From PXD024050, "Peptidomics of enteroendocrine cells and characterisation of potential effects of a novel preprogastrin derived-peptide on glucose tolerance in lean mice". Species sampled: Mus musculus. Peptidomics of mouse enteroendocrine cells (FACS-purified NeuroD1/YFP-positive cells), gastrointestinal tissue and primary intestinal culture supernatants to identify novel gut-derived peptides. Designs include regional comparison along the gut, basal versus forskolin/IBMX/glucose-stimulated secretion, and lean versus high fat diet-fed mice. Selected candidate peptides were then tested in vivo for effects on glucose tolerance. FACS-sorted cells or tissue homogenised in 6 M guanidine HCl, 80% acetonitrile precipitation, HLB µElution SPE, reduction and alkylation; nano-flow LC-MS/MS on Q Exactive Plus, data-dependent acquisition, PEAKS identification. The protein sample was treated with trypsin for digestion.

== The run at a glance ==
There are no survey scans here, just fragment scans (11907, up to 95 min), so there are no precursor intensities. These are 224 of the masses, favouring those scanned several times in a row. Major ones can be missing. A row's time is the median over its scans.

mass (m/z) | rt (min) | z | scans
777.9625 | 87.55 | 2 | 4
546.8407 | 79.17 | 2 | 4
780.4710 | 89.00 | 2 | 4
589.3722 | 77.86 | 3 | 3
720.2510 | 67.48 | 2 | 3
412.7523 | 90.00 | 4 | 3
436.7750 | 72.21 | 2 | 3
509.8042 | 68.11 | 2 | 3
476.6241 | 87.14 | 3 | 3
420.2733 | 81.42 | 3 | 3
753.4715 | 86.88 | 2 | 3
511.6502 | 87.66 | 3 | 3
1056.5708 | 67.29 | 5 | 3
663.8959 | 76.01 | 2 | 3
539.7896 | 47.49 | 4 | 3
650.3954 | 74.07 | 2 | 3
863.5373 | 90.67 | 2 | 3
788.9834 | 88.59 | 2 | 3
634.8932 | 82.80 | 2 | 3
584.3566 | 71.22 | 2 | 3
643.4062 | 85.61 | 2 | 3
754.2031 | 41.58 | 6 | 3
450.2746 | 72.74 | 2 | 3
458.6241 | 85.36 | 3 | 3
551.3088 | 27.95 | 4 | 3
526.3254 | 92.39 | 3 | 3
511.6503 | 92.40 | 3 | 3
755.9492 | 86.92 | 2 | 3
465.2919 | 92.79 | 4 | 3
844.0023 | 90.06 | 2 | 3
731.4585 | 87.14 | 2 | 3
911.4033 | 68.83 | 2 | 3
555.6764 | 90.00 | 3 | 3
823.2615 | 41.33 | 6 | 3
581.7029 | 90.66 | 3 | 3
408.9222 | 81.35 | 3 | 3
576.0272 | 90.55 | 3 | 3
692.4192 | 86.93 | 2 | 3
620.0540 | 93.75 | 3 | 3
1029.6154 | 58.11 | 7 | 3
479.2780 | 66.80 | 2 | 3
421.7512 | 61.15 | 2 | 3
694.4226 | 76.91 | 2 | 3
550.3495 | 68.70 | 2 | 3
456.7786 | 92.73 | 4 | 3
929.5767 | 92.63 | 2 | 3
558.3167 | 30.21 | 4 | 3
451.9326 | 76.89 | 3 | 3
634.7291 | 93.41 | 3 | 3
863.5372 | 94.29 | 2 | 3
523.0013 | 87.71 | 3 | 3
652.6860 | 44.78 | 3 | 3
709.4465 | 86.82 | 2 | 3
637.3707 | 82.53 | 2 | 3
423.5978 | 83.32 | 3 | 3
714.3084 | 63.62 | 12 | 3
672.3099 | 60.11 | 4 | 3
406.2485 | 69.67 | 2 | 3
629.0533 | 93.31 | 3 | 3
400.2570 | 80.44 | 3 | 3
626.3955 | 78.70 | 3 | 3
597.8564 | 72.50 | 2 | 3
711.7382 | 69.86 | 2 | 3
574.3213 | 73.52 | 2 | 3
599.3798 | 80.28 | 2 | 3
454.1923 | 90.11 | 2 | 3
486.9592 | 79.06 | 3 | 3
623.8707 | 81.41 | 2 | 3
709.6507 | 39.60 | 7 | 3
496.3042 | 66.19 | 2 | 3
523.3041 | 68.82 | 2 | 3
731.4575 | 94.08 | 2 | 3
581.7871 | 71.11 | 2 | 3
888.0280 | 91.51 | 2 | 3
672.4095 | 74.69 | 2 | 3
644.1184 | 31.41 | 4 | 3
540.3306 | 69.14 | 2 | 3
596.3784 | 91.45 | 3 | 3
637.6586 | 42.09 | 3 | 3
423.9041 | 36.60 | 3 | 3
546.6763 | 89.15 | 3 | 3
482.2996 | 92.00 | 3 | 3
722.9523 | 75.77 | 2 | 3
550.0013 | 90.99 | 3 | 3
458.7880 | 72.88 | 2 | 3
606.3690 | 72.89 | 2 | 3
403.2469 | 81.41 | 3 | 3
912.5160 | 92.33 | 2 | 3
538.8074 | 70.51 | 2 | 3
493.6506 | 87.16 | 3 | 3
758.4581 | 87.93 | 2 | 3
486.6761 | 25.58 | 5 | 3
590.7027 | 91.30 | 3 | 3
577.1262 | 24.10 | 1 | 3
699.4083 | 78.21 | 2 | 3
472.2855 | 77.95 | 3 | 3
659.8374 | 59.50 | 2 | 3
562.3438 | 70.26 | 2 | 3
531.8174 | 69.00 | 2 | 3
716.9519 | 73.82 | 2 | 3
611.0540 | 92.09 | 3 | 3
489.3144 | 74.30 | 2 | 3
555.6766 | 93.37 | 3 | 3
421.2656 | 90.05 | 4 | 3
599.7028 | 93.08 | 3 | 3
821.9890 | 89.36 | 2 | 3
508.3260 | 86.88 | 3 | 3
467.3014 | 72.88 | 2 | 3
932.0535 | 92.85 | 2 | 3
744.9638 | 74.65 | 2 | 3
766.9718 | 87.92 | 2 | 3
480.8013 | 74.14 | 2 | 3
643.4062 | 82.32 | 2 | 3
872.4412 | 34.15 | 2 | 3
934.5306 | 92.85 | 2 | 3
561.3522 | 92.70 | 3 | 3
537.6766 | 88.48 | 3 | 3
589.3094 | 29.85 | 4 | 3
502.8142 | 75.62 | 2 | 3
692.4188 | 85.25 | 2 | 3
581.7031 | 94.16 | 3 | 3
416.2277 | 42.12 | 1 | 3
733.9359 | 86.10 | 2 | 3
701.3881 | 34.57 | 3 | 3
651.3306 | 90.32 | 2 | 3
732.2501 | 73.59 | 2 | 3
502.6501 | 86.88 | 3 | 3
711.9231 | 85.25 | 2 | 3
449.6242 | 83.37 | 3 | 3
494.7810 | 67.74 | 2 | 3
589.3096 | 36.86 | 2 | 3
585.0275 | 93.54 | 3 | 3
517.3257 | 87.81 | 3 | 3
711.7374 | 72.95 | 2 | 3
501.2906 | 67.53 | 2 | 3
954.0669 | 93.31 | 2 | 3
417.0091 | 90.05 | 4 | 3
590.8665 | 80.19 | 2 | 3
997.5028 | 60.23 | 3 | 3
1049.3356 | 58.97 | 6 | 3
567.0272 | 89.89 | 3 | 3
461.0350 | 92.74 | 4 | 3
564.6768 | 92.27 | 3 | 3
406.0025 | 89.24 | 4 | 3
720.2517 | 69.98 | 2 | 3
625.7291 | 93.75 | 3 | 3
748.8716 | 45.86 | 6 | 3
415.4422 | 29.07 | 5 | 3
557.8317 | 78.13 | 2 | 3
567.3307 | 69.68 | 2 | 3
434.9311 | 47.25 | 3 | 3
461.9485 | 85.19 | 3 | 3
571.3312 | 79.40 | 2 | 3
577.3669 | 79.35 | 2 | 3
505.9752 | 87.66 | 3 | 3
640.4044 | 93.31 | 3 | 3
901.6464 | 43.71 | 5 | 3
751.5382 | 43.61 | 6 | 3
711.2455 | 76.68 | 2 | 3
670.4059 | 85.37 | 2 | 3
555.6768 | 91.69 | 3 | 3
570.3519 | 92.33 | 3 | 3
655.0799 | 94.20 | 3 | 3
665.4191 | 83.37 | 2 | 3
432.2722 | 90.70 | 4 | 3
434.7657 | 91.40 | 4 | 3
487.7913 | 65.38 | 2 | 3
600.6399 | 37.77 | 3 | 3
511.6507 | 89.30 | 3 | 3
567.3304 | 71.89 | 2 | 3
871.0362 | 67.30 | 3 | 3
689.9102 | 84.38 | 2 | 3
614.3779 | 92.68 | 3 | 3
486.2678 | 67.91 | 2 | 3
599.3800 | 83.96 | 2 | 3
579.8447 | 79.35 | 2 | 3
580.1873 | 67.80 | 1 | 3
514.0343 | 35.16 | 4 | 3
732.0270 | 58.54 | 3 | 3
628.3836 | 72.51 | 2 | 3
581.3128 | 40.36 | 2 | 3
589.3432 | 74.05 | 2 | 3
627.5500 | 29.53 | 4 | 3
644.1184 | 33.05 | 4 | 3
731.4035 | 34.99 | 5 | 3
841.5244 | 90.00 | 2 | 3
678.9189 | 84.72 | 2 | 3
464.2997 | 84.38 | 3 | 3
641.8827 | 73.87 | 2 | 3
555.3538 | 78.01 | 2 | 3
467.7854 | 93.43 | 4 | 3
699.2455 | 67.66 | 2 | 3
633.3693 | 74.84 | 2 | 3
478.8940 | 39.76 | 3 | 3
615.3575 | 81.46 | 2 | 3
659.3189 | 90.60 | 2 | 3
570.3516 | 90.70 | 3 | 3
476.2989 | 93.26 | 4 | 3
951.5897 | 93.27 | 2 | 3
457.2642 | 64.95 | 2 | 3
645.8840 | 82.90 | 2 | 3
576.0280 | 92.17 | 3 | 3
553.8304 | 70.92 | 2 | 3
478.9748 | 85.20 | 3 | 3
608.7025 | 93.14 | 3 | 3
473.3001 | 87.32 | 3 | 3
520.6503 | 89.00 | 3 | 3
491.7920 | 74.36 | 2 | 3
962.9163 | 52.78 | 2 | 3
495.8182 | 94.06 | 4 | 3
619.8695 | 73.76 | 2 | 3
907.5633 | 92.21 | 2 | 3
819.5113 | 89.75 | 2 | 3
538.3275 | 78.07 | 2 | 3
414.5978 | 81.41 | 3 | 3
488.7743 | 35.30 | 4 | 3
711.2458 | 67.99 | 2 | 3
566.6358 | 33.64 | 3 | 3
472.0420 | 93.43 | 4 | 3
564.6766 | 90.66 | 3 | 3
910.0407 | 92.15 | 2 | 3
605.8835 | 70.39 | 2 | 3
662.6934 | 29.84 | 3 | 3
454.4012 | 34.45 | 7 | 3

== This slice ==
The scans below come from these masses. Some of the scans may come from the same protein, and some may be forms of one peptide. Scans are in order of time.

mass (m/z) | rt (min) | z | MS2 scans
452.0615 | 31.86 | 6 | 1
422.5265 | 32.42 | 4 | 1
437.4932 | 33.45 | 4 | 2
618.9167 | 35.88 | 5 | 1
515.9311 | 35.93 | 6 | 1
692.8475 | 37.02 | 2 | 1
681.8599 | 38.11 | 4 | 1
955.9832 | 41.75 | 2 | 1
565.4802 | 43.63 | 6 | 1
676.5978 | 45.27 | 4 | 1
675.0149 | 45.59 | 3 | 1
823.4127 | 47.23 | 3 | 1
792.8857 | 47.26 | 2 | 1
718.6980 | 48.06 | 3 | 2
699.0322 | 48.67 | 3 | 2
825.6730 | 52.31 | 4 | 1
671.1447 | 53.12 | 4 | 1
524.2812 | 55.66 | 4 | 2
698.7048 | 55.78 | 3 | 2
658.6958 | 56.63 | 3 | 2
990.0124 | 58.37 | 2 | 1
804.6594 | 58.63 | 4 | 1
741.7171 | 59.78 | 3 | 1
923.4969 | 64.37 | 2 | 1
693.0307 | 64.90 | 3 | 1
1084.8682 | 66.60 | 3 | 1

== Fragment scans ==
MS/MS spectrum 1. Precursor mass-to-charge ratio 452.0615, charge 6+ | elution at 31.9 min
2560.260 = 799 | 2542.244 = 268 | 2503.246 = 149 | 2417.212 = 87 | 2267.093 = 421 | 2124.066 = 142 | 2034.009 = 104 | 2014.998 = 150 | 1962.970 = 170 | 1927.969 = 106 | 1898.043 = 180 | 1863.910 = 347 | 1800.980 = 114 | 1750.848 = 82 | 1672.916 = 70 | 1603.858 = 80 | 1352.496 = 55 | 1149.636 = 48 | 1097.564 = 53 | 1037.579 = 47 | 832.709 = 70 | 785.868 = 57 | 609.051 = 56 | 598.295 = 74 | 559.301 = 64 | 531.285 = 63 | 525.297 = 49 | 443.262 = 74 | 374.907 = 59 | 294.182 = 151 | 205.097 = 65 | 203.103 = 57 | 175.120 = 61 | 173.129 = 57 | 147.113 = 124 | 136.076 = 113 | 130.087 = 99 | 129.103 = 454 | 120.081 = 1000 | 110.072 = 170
Candidates, best first: {"FGSRPEAVIQSRYPRSENSHDFK": 0.90}
Fragment ions:
F immonium 120.081
y22 2560.260
y1-H2O 129.103
y15 1863.910
y22-H2O 2542.244
y16 1962.970
H immonium 110.072
y2 294.182
y21 2503.246
y1 147.113
Y immonium 136.076
y17 2034.009
y1-NH3 130.087
b2 205.097

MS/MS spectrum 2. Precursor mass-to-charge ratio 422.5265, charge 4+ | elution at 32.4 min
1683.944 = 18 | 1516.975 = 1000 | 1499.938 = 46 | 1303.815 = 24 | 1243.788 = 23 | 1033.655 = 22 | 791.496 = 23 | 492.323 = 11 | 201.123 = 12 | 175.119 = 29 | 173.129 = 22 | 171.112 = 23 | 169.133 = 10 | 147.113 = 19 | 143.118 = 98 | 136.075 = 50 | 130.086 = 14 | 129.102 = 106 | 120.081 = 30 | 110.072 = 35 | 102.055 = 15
Candidates, best first: none found

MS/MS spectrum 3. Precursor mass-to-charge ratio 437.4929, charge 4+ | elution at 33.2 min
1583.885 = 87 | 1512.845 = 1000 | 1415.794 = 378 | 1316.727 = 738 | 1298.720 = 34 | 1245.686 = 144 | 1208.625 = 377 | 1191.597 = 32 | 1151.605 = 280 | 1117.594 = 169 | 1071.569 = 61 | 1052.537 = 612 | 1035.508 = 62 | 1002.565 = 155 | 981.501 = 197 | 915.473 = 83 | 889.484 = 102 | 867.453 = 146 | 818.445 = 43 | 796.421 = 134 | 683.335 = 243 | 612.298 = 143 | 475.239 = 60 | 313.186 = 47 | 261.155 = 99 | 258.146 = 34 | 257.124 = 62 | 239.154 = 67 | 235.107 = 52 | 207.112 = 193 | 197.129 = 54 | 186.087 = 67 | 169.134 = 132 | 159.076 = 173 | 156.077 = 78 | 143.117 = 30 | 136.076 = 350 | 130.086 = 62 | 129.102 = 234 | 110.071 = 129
Candidates, best first: {"YAPVAKDLASRDVVSR": 0.99}
Fragment ions:
y14 1512.845
y12 1316.727
y13 1415.794
Y immonium 136.076
a2 207.112
internal-AS 159.076
y10 1117.594
y9 1002.565
y11 1245.686
internal-PV-CO 169.134
y8 889.484
y15 1583.885
internal-PV 197.129
b2 235.107
y7 818.445
y12-H2O 1298.720

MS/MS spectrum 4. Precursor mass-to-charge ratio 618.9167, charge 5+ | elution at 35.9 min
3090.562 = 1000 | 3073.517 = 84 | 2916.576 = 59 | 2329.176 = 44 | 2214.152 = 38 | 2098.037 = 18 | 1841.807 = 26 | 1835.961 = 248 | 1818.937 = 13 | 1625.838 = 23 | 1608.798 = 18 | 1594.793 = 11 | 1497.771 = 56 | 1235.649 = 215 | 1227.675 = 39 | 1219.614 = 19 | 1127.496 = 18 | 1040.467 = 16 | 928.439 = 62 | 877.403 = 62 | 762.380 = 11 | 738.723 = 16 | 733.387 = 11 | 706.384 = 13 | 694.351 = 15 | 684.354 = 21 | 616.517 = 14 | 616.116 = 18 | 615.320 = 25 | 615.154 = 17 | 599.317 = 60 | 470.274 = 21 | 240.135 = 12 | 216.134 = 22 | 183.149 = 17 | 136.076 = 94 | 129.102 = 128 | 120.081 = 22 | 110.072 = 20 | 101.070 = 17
Candidates, best first: {"VRVDEYDYSKPIQGQQKKPFGEHWR": 0.90}
Fragment ions:
parent 3090.562
y15 1835.961
Y immonium 136.076
b7 877.403
y7 928.439
b5 599.317
y12 1497.771
y19 2329.176
y18 2214.152
parent-H2O^5 615.320
y13 1625.838
b2-NH3^2 120.081
b4 470.274
H immonium 110.072
b9 1127.496
y13-NH3 1608.798
Q immonium 101.070
y18^3 738.723
b8 1040.467
y15-NH3 1818.937
b6 762.380

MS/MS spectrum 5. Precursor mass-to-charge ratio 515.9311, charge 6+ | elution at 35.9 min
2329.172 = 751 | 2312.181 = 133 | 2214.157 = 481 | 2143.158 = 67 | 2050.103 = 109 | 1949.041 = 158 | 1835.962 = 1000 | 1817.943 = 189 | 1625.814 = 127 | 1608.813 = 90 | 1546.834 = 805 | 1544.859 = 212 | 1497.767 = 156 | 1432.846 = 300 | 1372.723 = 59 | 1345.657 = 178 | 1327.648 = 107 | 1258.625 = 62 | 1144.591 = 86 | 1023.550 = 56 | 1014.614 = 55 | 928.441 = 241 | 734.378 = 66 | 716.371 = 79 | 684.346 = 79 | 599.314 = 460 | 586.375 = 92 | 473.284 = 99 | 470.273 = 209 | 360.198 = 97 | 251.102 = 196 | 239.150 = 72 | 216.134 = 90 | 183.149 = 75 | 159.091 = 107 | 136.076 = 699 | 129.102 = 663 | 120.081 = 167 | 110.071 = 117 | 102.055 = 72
The same neutral mass as scan 4, at another charge and at about the same time. Recurring here: scan 4's b4, b5, y7, y12, y13, y15, y18 and y19.
Candidates, best first: {"VRVDEYDYSKPIQGQQKKPFGEHWR": 0.90}
Fragment ions:
y15 1835.962
y19 2329.172
Y immonium 136.076
y18 2214.157
b5 599.314
y7 928.441
b4 470.273
internal-YS 251.102
y15-H2O 1817.943
b2-NH3^2 120.081
y12 1497.767
y13 1625.814
H immonium 110.071
W immonium 159.091
internal-SK 216.134
y13-NH3 1608.813
b2-NH3 239.150
E immonium 102.055

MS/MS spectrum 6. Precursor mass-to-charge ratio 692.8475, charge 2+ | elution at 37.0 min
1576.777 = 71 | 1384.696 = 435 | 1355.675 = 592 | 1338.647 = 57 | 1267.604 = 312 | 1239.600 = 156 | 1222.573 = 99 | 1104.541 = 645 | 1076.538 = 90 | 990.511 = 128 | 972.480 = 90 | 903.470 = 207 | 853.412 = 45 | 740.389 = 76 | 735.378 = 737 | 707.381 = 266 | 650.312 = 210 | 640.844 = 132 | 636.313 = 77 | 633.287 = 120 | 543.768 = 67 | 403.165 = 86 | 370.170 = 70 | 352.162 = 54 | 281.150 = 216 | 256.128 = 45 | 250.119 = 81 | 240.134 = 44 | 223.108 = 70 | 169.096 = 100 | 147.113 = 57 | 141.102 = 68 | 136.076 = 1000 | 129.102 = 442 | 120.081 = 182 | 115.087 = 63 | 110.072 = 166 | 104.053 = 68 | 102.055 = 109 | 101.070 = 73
Candidates, best first: {"YSAARSVPASNYV": 0.99}
Fragment ions:
Y immonium 136.076
b7 735.378
b11 1104.541
b12 1267.604
a7 707.381
y2 281.150
y6 650.312
b9 903.470
b10 990.511
y6-NH3 633.287
internal-PA 169.096
b10-H2O 972.480
b6 636.313
a2 223.108
internal-PASN 370.170
internal-PA-CO 141.102
b11-H2O^2 543.768
internal-PAS 256.128

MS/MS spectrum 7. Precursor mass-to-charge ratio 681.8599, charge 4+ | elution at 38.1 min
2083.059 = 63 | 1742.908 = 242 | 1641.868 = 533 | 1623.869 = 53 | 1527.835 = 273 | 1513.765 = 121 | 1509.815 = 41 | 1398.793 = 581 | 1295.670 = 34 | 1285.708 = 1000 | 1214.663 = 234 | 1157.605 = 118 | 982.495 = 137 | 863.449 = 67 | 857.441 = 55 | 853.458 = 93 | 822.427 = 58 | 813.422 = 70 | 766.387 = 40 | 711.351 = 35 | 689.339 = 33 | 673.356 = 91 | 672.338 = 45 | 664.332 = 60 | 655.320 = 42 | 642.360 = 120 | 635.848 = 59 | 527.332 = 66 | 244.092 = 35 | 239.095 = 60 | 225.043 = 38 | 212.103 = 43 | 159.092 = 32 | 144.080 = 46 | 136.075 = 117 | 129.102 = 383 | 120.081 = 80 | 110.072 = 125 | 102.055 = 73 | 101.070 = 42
Candidates, best first: {"KVWLDPNETNEIANANSRQQIRK": 0.90}
Fragment ions:
y11 1285.708
y12 1398.793
y14 1641.868
y1-H2O 129.102
y13 1527.835
y15 1742.908
y10 1214.663
b8 982.495
b5 642.360
b7 853.458
E immonium 102.055
y15-NH3^2 863.449
b4 527.332
y18 2083.059
y14-H2O 1623.869
internal-PN 212.103
Q immonium 101.070
y13-H2O 1509.815
b12-H2O^2 711.351
internal-NE 244.092
W immonium 159.092

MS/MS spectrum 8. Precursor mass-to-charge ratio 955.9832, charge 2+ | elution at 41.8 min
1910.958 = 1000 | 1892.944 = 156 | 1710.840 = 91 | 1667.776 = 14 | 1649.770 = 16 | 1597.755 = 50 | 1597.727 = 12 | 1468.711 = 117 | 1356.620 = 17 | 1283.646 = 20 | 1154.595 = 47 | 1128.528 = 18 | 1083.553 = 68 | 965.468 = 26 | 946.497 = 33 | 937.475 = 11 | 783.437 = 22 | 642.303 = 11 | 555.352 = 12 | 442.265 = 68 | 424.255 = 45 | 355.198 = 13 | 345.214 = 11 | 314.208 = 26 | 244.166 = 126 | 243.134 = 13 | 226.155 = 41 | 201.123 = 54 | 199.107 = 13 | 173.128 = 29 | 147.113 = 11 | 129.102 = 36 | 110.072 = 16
Candidates, best first: {"SLLEGQEAHYNNLPTPK": 0.99}
Fragment ions:
parent 1910.958
y2 244.166
y13 1468.711
y15 1710.840
y9 1083.553
y4 442.265
b2 201.123
y14 1597.755
y10 1154.595
y4-H2O 424.255
y2-H2O 226.155
y1-H2O 129.102
y8 946.497
a2 173.128
b3 314.208
b9 965.468
y7 783.437
y11 1283.646
b10 1128.528
b12 1356.620
b15-H2O 1649.770
H immonium 110.072
internal-LE 243.134
internal-PT 199.107
y5 555.352
a9 937.475
y3 345.214
y1 147.113

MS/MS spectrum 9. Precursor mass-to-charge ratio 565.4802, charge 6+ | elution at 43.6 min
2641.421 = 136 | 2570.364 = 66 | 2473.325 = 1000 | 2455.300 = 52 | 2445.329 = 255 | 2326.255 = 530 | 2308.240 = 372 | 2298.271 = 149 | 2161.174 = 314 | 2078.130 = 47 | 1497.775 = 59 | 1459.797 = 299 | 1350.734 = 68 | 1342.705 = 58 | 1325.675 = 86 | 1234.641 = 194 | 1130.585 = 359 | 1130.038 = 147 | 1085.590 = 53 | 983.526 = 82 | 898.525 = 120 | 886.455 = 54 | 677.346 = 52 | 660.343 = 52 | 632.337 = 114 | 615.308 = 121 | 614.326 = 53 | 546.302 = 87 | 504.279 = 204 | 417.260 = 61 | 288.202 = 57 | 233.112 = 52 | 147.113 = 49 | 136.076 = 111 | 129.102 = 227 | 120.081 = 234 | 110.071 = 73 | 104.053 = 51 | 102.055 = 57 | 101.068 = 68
Candidates, best first: {"MTRDVAPRIGHPKPALLHSTFFPALQGAQTK picked at isotope +2": 0.90}
Fragment ions:
b22 2473.325
b21 2326.255
b21-H2O 2308.240
b20-H2O 2161.174
b13 1459.797
a22 2445.329
F immonium 120.081
y1-H2O 129.102
y5 504.279
b11 1234.641
a21 2298.271
b24 2641.421
y6-NH3 615.308
y6 632.337
H immonium 110.071
b23 2570.364
y30^3 1085.590
y6-H2O 614.326
b22-H2O 2455.300
M immonium 104.053
y1 147.113
b19 2078.130

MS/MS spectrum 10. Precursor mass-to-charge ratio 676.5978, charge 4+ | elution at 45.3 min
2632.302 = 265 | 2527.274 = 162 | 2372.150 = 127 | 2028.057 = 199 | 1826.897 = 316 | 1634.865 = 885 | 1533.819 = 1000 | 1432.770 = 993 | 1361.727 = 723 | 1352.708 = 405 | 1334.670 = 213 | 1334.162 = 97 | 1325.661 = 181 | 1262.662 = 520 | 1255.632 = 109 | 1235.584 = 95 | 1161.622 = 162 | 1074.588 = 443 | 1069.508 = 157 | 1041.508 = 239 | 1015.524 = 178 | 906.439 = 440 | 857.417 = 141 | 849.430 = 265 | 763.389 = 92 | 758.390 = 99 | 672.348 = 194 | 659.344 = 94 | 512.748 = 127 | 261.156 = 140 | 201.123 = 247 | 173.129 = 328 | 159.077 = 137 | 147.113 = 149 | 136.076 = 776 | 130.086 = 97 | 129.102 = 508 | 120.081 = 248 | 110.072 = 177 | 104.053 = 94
Candidates, best first: {"ASTGPHLANGYTTAVTSPMKEVTLEK": 0.90}
Fragment ions:
y14 1533.819
y13 1432.770
y15 1634.865
Y immonium 136.076
y12 1361.727
y11 1262.662
y1-H2O 129.102
y9 1074.588
b10 906.439
internal-VT-CO 173.129
b9 849.430
y25 2632.302
internal-VT 201.123
a11 1041.508
parent-NH3^4 672.348
H immonium 110.072
y24-H2O 2527.274
y10 1161.622
b11 1069.508
y1 147.113
b2 159.077
y1-NH3 130.086
M immonium 104.053

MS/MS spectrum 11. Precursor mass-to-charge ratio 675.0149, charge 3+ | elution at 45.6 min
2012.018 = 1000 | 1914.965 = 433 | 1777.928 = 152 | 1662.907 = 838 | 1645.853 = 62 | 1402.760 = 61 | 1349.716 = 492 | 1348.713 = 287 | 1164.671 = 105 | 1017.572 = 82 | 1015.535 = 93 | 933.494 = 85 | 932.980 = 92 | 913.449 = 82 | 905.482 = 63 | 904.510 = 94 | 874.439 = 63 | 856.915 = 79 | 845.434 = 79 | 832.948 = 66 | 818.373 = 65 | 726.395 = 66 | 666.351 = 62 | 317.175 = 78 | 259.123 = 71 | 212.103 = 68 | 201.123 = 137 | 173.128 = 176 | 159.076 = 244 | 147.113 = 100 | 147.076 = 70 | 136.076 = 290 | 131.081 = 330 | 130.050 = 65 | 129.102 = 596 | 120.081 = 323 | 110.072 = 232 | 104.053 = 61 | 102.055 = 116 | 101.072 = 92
Candidates, best first: {"SASDPNSSIFLTDTAKQIK": 0.90}
Fragment ions:
y15 1662.907
y1-H2O 129.102
a2 131.081
F immonium 120.081
b2 159.076
y16 1777.928
y10 1164.671
y1 147.113
y8 904.510
y17^2 932.980
Q immonium 101.072

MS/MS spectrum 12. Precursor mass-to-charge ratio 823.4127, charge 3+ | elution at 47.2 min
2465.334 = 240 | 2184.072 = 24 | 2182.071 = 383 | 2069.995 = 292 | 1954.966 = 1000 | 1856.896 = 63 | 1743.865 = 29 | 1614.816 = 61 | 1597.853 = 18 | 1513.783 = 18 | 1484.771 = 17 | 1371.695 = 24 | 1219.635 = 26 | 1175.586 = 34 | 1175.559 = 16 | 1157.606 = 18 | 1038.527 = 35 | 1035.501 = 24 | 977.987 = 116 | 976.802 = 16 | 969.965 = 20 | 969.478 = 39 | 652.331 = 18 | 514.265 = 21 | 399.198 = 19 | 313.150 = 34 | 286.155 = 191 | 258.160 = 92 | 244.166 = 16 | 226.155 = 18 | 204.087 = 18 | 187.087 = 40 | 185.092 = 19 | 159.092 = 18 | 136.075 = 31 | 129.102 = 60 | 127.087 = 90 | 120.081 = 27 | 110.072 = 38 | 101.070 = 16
Candidates, best first: {"VWLDPNETNEIANANSRQQIR": 0.90}
Fragment ions:
y17 1954.966
y18 2069.995
b2 286.155
y17^2 977.987
a2 258.160
y14 1614.816
y17-NH3^2 969.478
y15 1743.865
y18^2 1035.501
b4 514.265
y13 1513.783
W immonium 159.092
y10 1157.606
Q immonium 101.070

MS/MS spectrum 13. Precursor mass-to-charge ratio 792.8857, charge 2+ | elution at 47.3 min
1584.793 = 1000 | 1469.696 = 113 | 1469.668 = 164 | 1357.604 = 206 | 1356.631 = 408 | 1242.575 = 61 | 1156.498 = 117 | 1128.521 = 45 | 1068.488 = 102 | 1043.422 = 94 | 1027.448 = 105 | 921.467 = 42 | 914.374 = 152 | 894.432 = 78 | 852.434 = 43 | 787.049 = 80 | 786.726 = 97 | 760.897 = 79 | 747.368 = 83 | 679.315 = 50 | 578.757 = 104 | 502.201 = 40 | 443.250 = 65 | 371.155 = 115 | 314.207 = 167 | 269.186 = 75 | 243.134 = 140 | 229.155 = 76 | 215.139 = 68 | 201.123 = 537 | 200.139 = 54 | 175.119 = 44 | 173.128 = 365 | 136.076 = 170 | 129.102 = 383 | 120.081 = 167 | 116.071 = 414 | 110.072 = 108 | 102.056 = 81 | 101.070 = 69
Compared with scan 8, the neutral mass is about 326.19 Da lighter. Shared peaks include scan 8's b2, b3, b10 and b12. Shifted by that mass: that scan's y4 to 116.071 (y1 here), y5 to 229.155 (y2 here).
Candidates, best first: {"SLLEGQEAHYNNLP": 0.99}
Fragment ions:
b2 201.123
y1 116.071
b12 1356.631
a2 173.128
Y immonium 136.076
b3 314.207
internal-LE 243.134
b13 1469.696
H immonium 110.072
E immonium 102.056
y2 229.155
Q immonium 101.070
internal-LE-CO 215.139
b4 443.250
b11 1242.575
b10 1128.521

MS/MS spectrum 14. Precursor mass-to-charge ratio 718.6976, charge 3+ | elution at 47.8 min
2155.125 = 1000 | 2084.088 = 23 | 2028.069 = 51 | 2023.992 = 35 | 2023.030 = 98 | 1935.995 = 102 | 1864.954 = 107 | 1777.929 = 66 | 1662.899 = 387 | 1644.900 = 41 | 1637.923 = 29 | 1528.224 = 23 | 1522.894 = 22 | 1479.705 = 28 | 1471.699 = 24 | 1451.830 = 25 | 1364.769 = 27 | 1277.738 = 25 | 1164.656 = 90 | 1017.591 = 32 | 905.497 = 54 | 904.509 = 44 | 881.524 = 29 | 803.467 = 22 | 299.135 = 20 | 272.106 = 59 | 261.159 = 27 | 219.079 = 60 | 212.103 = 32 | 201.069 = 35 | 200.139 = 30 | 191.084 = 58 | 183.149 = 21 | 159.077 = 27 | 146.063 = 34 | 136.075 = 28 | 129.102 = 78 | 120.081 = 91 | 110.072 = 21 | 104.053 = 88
Compared with scan 11, the neutral mass is about 131.05 Da heavier. Shared peaks include that scan's y8, y10, y15 and y16.
Candidates, best first: {"MSASDPNSSIFLTDTAKQIK": 0.99}
Fragment ions:
y15 1662.899
y17 1864.954
y18 1935.995
y19 2023.030
F immonium 120.081
y10 1164.656
M immonium 104.053
y1-H2O 129.102
y16 1777.929
b2 219.079
b3-H2O 272.106
a2 191.084
y8 904.509
y15-H2O 1644.900
b2-H2O 201.069
y9 1017.591
internal-PN 212.103
internal-AK 200.139
y12 1364.769
internal-SA 159.077
internal-IF 261.159
y11 1277.738
y7 803.467
internal-PNS 299.135
Looks chimeric with: AGFAGDDAPRAVFPSIVGRPR (3+, m/z 719.38): y8 881.524, y14 1522.894, y15 1637.923, y19 2028.069

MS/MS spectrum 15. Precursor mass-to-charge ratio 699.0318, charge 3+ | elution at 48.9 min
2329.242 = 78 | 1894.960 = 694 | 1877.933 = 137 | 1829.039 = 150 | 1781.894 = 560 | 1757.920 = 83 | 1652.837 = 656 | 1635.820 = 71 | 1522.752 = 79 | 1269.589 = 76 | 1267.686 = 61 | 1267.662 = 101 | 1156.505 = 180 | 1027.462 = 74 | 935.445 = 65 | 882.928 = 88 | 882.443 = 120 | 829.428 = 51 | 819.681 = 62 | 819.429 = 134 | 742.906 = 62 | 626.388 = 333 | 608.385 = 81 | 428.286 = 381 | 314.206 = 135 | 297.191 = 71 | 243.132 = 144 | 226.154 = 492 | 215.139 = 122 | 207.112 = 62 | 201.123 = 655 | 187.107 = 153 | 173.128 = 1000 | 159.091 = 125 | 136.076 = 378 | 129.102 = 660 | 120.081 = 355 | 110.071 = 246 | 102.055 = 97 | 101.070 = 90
Against scan 8, this peptide measures about 184.12 Da heavier. Recurring here: scan 8's b2 and b3. Shifted by that mass: scan 8's y2 to 428.286 (y4 here), y4 to 626.388 (y6 here), y9 to 1267.686 (y11 here), y13 to 1652.837 (y15 here), y14 to 1781.894 (y16 here).
Candidates, best first: {"SLLEGQEAHYNNLPTPKAI": 0.90}
Fragment ions:
a2 173.128
y17 1894.960
y15 1652.837
b2 201.123
y16 1781.894
internal-PK 226.154
y4 428.286
Y immonium 136.076
y6 626.388
H immonium 110.071
internal-LE 243.132
y17-NH3 1877.933
b3 314.206
internal-LE-CO 215.139
y16-H2O^2 882.443
E immonium 102.055
Q immonium 101.070
b16^2 882.928
y6-H2O 608.385
y15-NH3 1635.820
internal-PKA 297.191
y11 1267.686

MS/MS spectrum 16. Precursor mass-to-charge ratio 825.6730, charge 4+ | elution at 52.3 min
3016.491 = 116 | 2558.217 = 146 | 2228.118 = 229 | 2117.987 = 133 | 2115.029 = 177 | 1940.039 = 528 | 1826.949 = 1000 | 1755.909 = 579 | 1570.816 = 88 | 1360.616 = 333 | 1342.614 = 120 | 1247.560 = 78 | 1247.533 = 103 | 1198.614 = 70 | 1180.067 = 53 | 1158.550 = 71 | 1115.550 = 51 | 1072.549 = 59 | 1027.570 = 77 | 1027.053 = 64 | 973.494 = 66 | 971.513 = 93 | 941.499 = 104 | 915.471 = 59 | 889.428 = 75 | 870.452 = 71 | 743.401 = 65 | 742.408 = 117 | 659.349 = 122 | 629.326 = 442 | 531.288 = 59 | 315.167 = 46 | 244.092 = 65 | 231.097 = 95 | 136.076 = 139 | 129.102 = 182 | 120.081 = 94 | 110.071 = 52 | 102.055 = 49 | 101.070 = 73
Candidates, best first: {"SRTSVQTEDDQLIAGQSARAIMAQLPQEQK": 0.90}
Fragment ions:
y17 1826.949
y16 1755.909
y18 1940.039
y5 629.326
b12 1360.616
b21 2228.118
y1-H2O 129.102
b20 2115.029
b24 2558.217
b6 659.349
b12-H2O 1342.614
y6 742.408
y8 941.499
internal-TE 231.097
y14 1570.816
b11 1247.560
b8 889.428
Q immonium 101.070
y7 870.452
internal-DQ 244.092
y19^2 1027.053
y9 1072.549
b5 531.288
b22^2 1180.067
E immonium 102.055
y5^2 315.167

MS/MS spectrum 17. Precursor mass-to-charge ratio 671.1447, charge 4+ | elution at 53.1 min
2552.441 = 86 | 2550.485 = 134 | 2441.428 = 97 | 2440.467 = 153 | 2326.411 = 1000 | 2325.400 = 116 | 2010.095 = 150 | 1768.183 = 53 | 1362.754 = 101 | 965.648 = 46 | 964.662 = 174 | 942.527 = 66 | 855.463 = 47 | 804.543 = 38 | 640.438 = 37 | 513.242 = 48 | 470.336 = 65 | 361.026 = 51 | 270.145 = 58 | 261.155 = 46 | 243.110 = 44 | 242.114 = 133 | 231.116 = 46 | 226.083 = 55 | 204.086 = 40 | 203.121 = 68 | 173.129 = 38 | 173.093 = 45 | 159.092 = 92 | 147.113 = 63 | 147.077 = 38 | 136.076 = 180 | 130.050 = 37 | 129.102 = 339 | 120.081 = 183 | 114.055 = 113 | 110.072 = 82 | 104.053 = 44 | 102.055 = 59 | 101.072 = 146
Candidates, best first: {"[Acetyl]-AQNPSNMEPLRKPLVPVKGIPLIK": 0.90}
Fragment ions:
y21 2326.411
y1-H2O 129.102
y9 964.662
y22 2440.467
Q immonium 101.072
y23-H2O 2550.485
b2 242.114
b1 114.055
y4 470.336
y1 147.113
E immonium 102.055
y16 1768.183
M immonium 104.053
internal-QN 243.110
y6 640.438

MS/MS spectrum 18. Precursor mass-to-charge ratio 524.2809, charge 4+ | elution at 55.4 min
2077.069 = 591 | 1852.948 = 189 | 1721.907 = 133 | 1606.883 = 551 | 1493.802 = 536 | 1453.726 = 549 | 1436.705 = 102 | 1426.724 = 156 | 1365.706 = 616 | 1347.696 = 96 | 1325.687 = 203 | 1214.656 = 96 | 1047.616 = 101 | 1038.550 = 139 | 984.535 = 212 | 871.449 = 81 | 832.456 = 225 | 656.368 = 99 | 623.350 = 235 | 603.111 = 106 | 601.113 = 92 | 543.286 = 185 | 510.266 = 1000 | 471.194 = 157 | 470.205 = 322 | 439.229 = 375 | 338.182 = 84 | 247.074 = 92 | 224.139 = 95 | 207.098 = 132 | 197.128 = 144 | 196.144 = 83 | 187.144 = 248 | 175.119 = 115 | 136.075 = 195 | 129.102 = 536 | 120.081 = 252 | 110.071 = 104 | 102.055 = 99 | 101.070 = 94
Candidates, best first: {"QLMDIKSRLEQEIATYR": 0.99}
Fragment ions:
y4 510.266
y11 1365.706
y13 1606.883
y12 1493.802
y3 439.229
b4-H2O 470.205
y5 623.350
b11-NH3 1325.687
Y immonium 136.075
y15 1852.948
b4-NH3 471.194
y14 1721.907
y1 175.119
E immonium 102.055
y11-H2O 1347.696
b10 1214.656
b2-H2O 224.139
a1 101.070
internal-MD 247.074
y2 338.182

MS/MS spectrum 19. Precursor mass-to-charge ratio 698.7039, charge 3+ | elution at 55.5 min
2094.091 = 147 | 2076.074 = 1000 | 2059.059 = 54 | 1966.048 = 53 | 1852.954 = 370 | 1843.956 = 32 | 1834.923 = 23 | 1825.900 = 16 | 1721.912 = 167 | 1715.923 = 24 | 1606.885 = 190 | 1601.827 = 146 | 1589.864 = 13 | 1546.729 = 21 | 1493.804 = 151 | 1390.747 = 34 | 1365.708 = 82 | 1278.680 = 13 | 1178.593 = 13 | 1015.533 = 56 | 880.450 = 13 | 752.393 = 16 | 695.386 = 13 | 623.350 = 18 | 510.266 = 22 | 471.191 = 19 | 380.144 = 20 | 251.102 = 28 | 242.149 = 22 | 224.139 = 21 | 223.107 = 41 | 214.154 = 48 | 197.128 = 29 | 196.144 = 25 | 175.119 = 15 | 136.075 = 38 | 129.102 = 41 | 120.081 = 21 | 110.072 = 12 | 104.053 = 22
Same neutral mass as scan 18, at another charge and at about the same time. Recurring here: that scan's y1, y4, y5, y11, y12, y13, y14 and y15.
Candidates, best first: {"QLMDIKSRLEQEIATYR": 0.99}
Fragment ions:
y15 1852.954
y13 1606.885
y14 1721.912
y12 1493.804
parent 2094.091
y11 1365.708
y16 1966.048
a2 214.154
Y immonium 136.075
y4 510.266
b2 242.149
M immonium 104.053
b2-H2O 224.139
b4-NH3 471.191
y5 623.350
y6 752.393
y1 175.119
y10 1278.680
y7 880.450
y13-NH3 1589.864

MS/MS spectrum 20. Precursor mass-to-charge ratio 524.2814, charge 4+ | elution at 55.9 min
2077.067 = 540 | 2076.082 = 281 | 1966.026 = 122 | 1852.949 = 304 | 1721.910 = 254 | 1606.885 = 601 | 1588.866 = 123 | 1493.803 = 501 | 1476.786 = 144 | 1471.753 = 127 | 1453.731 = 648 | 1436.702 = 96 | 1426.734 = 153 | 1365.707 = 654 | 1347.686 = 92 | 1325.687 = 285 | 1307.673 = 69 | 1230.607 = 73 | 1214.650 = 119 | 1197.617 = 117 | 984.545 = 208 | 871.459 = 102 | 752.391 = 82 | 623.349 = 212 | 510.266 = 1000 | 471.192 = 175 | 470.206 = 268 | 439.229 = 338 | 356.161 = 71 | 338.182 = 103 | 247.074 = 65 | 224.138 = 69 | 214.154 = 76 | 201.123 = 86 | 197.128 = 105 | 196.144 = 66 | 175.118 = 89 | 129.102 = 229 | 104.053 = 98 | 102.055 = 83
The same precursor as scan 18. The peaks in common include that scan's y3, y4, y5, y11, y12, y13, y14 and y15.
Candidates, best first: {"QLMDIKSRLEQEIATYR": 0.99}
Fragment ions:
y4 510.266
y11 1365.707
b12-H2O 1453.731
y13 1606.885
y12 1493.803
y3 439.229
y15 1852.949
b11-NH3 1325.687
b4-H2O 470.206
y14 1721.910
y5 623.349
b4-NH3 471.192
y12-NH3 1476.786
b12 1471.753
y13-H2O 1588.866
y16 1966.026
b10 1214.650
b10-NH3 1197.617
y2 338.182
M immonium 104.053
y11-H2O 1347.686
y1 175.118
E immonium 102.055
y6 752.391
a2 214.154
b3-NH3 356.161
b2-H2O 224.138
internal-MD 247.074

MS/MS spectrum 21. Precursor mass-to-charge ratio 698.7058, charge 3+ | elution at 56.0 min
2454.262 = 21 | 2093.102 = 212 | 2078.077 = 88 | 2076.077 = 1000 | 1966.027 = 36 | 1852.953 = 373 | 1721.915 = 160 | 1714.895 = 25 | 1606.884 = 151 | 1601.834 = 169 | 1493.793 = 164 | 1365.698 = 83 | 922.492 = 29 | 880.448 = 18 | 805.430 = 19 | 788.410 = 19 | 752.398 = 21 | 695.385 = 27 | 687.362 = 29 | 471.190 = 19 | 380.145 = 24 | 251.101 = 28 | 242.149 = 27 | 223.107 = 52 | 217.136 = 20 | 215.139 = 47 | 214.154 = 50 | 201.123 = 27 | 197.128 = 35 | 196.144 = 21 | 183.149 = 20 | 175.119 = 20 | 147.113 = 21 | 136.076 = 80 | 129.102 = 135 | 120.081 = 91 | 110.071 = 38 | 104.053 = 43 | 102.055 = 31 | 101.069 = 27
The same neutral mass as scan 20, in a different charge state and at about the same time. The peaks in common include that scan's y1, y6, y11, y12, y13, y14, y15 and y16.
Candidates, best first: {"QLMDIKSRLEQEIATYR": 0.99}
Fragment ions:
y15 1852.953
y12 1493.793
y14 1721.915
y13 1606.884
y11 1365.698
Y immonium 136.076
a2 214.154
M immonium 104.053
y16 1966.027
E immonium 102.055
a1 101.069
b2 242.149
y6 752.398
y1 175.119
b4-NH3 471.190
y7 880.448

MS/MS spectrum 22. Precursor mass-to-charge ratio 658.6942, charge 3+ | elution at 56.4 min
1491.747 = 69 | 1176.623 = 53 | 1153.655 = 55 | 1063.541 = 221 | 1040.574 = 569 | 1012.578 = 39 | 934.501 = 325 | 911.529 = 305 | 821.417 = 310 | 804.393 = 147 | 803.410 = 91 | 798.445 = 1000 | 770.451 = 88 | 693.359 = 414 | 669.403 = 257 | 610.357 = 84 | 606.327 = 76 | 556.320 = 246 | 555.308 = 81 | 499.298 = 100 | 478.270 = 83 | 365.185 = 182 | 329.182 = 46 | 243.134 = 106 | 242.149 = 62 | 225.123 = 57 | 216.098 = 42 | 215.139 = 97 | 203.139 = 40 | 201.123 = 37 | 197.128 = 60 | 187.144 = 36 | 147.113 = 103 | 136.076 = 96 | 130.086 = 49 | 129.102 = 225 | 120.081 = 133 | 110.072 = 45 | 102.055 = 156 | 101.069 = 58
Candidates, best first: {"RTLQGLEIELQSQLSMK": 0.99}
Fragment ions:
b7 798.445
b9 1040.574
y6 693.359
y8 934.501
y7 821.417
b8 911.529
b6 669.403
b5 556.320
y1-H2O 129.102
y9 1063.541
y3 365.185
E immonium 102.055
y7-NH3 804.393
internal-LE 243.134
y1 147.113
b4 499.298
internal-TL 215.139
y7-H2O 803.410
a7 770.451
y4 478.270
y5 606.327
internal-LQ 242.149
internal-TL-H2O 197.128
internal-LE-H2O 225.123
b10 1153.655
y10 1176.623
y1-NH3 130.086
internal-LQS 329.182
internal-QS 216.098
a9 1012.578
internal-LS 201.123
internal-TL-CO 187.144

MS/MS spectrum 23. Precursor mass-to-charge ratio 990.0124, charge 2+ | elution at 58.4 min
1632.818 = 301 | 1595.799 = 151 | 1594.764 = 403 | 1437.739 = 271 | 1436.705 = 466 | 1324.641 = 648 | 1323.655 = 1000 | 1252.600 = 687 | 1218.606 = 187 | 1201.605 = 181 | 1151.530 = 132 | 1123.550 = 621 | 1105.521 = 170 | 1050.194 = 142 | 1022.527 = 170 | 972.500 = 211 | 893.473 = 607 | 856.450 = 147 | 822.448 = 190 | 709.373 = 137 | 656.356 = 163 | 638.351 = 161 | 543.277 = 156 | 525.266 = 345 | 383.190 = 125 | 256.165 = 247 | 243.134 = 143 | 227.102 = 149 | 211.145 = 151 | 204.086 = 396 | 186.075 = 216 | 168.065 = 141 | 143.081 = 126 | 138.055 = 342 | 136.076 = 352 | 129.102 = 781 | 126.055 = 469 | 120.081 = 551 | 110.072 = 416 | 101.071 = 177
Candidates, best first: {"AALEGTLAETEARYGVQLS": 0.99}
Fragment ions:
y12 1323.655
y11 1252.600
y8 893.473
Y immonium 136.076
b6-H2O 525.266
b16 1632.818
b3 256.165
y7 822.448
Q immonium 101.071
y9 1022.527
b7 656.356
b7-H2O 638.351
b6 543.277
b9 856.450
b2 143.081

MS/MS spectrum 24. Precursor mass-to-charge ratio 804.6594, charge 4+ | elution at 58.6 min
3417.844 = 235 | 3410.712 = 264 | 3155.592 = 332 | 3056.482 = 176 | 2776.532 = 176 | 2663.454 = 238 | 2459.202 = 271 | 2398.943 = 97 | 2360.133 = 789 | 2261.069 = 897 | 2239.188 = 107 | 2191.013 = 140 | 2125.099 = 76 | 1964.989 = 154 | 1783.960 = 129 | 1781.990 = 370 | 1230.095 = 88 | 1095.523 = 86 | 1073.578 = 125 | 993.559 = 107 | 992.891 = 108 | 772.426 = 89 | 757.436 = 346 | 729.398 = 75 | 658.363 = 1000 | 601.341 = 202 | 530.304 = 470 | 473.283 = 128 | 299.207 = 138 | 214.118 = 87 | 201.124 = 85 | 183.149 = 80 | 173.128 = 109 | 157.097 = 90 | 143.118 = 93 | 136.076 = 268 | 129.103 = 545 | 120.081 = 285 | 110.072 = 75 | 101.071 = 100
Candidates, best first: {"SAKVSDAISTQYPVVDHEFDAVVVGAGGAGLR": 0.90}
Fragment ions:
y8 658.363
b21 2261.069
b22 2360.133
internal-VG-CO 129.103
y6 530.304
y9 757.436
F immonium 120.081
b23 2459.202
Y immonium 136.076
y7 601.341
internal-AKV 299.207
y5 473.283
internal-IS-CO 173.128
Q immonium 101.071
internal-VG 157.097
b8 772.426
b23^2 1230.095
b20^2 1095.523
internal-IS 201.124
H immonium 110.072

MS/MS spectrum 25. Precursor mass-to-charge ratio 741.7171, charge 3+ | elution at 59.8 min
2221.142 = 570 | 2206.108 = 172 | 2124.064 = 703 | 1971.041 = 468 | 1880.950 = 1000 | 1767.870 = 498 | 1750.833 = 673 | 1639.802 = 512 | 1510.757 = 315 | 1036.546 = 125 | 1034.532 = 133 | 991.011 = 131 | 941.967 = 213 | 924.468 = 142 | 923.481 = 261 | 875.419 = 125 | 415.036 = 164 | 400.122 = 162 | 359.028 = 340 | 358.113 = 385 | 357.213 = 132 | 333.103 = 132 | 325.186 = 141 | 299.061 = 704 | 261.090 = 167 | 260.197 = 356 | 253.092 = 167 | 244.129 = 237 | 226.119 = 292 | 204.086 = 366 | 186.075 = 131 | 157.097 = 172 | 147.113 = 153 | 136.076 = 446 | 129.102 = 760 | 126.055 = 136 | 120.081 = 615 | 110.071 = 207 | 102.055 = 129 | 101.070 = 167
Candidates, best first: {"VGSVLQEGC[Carbamidomethyl]EKISQLYGDLK": 0.99}
Fragment ions:
y16 1880.950
a2 129.102
y19 2124.064
y15-NH3 1750.833
y14 1639.802
y15 1767.870
Y immonium 136.076
y2 260.197
y13 1510.757
b3-H2O 226.119
y8 923.481
b3 244.129
b2 157.097
Q immonium 101.070
y1 147.113
b4-H2O 325.186
y3-H2O 357.213
E immonium 102.055
y15-H2O^2 875.419

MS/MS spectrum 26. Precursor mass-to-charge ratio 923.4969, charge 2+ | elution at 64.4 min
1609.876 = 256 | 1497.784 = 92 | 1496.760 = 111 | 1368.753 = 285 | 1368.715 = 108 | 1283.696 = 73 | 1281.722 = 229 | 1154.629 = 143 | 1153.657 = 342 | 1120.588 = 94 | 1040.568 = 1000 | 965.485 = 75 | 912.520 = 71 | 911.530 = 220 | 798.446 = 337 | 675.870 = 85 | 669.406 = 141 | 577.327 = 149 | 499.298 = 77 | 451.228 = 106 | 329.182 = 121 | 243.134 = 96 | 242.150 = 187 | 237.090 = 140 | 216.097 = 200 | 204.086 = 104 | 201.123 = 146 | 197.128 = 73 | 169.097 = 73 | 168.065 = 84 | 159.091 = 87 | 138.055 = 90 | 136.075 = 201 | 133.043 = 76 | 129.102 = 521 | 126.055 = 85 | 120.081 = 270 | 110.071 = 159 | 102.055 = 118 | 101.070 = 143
Against scan 22, the neutral mass is about 128.08 Da lighter. The peaks in common include that scan's b4, b6, b7, b8, b9 and b10.
Candidates, best first: {"RTLQGLEIELQSQLSM": 0.90}
Fragment ions:
b9 1040.568
b10 1153.657
b7 798.446
b12 1368.753
b14 1609.876
b11 1281.722
b8 911.530
internal-QS 216.097
internal-LQ 242.150
b10^2 577.327
internal-LS 201.123
Q immonium 101.070
b6 669.406
y2 237.090
internal-LQS 329.182
E immonium 102.055
internal-LE 243.134
b12-H2O^2 675.870
b4 499.298

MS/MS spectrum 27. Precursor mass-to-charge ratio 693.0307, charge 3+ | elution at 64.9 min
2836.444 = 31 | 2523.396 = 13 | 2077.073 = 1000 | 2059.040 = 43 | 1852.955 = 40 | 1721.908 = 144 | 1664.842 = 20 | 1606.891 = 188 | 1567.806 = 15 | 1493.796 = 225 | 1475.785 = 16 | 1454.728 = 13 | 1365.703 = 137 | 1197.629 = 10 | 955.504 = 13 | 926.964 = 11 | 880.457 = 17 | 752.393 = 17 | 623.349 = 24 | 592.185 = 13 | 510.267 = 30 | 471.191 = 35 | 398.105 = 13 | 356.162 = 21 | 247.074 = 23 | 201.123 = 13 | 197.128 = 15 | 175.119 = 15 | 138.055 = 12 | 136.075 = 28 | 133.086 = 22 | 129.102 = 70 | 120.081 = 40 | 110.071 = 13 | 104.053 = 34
Against scan 19, the neutral mass is about 17.02 Da lighter. Recurring here: that scan's y5, y6, y7, y11, y12, y13, y14 and y15.
Candidates, best first: {"[Gln->pyro-Glu]-QLMDIKSRLEQEIATYR": 0.99}
Fragment ions:
parent 2077.073
y12 1493.796
y13 1606.891
y14 1721.908
y11 1365.703
y15 1852.955
b4 471.191
M immonium 104.053
y4 510.267
Y immonium 136.075
y5 623.349
internal-MD 247.074
b3 356.162
y6 752.393
y7 880.457
y12-H2O 1475.785
y1 175.119
b13 1567.806
a2 197.128
b12 1454.728
b8 955.504
b10 1197.629

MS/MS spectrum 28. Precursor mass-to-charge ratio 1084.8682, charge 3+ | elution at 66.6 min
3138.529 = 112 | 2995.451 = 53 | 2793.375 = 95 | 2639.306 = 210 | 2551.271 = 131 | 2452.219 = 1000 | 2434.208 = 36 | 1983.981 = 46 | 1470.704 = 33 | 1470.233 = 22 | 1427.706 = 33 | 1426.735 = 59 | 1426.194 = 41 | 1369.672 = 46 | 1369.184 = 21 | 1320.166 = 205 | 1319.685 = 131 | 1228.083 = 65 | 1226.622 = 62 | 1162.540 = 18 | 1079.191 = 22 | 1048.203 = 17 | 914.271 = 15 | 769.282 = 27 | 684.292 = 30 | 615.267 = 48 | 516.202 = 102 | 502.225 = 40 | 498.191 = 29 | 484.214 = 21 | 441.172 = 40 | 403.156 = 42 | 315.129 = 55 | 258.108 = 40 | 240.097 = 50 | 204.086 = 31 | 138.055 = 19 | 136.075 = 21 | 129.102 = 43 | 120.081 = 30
Candidates, best first: {"[Acetyl]-ASGGSGGVSVPALWSEVNRYGQNSDFTRALK": 0.60}
Fragment ions:
y21 2452.219
y22 2551.271
y23^2 1319.685
b7 516.202
y21^2 1226.622
b4 315.129
y28 2995.451
b3-H2O 240.097
b8 615.267
y1-H2O 129.102
internal-WSE 403.156
y26^2 1426.194
b3 258.108
b6-H2O 441.172
internal-WSEV 502.225
y21-H2O 2434.208
b9-H2O 684.292
F immonium 120.081
b7-H2O 498.191
parent-NH3^3 1079.191
y24^2 1369.184
Y immonium 136.075

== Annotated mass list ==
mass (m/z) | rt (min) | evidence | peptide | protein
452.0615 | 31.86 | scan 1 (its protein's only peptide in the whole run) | FGSRPEAVIQSRYPRSENSHDFK | Lima1 (rests on one peptide)
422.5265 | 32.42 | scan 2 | unknown | -
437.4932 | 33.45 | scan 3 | YAPVAKDLASRDVVSR | Sdha
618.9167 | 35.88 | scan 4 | VRVDEYDYSKPIQGQQKKPFGEHWR | Sdha
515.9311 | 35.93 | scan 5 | VRVDEYDYSKPIQGQQKKPFGEHWR | Sdha
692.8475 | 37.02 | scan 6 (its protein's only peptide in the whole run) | YSAARSVPASNYV | Cldn4 (rests on one peptide)
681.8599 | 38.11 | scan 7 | KVWLDPNETNEIANANSRQQIRK | Rpl19
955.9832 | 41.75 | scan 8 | SLLEGQEAHYNNLPTPK | Krt19 (or a close relative)
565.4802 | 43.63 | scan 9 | MTRDVAPRIGHPKPALLHSTFFPALQGAQTK picked at isotope +2 | Wars1
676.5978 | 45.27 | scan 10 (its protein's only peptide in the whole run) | ASTGPHLANGYTTAVTSPMKEVTLEK | Misp (rests on one peptide)
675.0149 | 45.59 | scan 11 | SASDPNSSIFLTDTAKQIK | Wars1
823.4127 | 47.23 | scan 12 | VWLDPNETNEIANANSRQQIR | Rpl19
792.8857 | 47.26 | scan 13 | SLLEGQEAHYNNLP | Krt19 (or a close relative)
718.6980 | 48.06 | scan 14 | MSASDPNSSIFLTDTAKQIK | Wars1
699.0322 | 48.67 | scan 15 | SLLEGQEAHYNNLPTPKAI | Krt19 (or a close relative)
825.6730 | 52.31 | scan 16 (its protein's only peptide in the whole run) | SRTSVQTEDDQLIAGQSARAIMAQLPQEQK | Ctnna1 (rests on one peptide)
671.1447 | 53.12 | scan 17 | [Acetyl]-AQNPSNMEPLRKPLVPVKGIPLIK | Sulfotransferase (Q9R1S5)
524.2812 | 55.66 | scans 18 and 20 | QLMDIKSRLEQEIATYR | Krt19 (or a close relative)
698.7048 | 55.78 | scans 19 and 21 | QLMDIKSRLEQEIATYR | Krt19 (or a close relative)
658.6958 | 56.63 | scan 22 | RTLQGLEIELQSQLSMK | Krt19 (or a close relative)
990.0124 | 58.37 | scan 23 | AALEGTLAETEARYGVQLS | Krt19 (or a close relative)
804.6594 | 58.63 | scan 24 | SAKVSDAISTQYPVVDHEFDAVVVGAGGAGLR | Sdha
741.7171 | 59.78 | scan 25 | VGSVLQEGC[Carbamidomethyl]EKISQLYGDLK | Sdha
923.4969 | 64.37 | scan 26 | RTLQGLEIELQSQLSM | Krt19 (or a close relative)
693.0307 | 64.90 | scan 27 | [Gln->pyro-Glu]-QLMDIKSRLEQEIATYR | Krt19 (or a close relative)
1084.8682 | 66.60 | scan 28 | [Acetyl]-ASGGSGGVSVPALWSEVNRYGQNSDFTRALK (uncertain) | Srp72, if the peptide is right

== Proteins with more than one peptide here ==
- Scans 3, 4, 5, 24 and 25: 4 peptides of Succinate dehydrogenase [ubiquinone] flavoprotein subunit, mitochondrial (Sdha, Q8K2B3). These scans cover residues 44-75, 330-345, 528-547 and 599-623 of its 664 residues.
- Scans 7 and 12: 2 peptides of Large ribosomal subunit protein eL19 (Rpl19, P84099). These scans cover residues 21-43 of its 196 residues.
- Scans 8, 13, 15, 18, 19, 20, 21, 22, 23, 26 and 27: 7 peptides of Keratin, type I cytoskeletal 19 (Krt19, P19001). These scans cover residues 304-339 and 368-403 of its 403 residues. 2 of the peptides could also come from a close relative.
- Scans 9, 11 and 14: 3 peptides of Tryptophan--tRNA ligase, cytoplasmic (Wars1, P32921). These scans cover residues 323-373 of its 481 residues.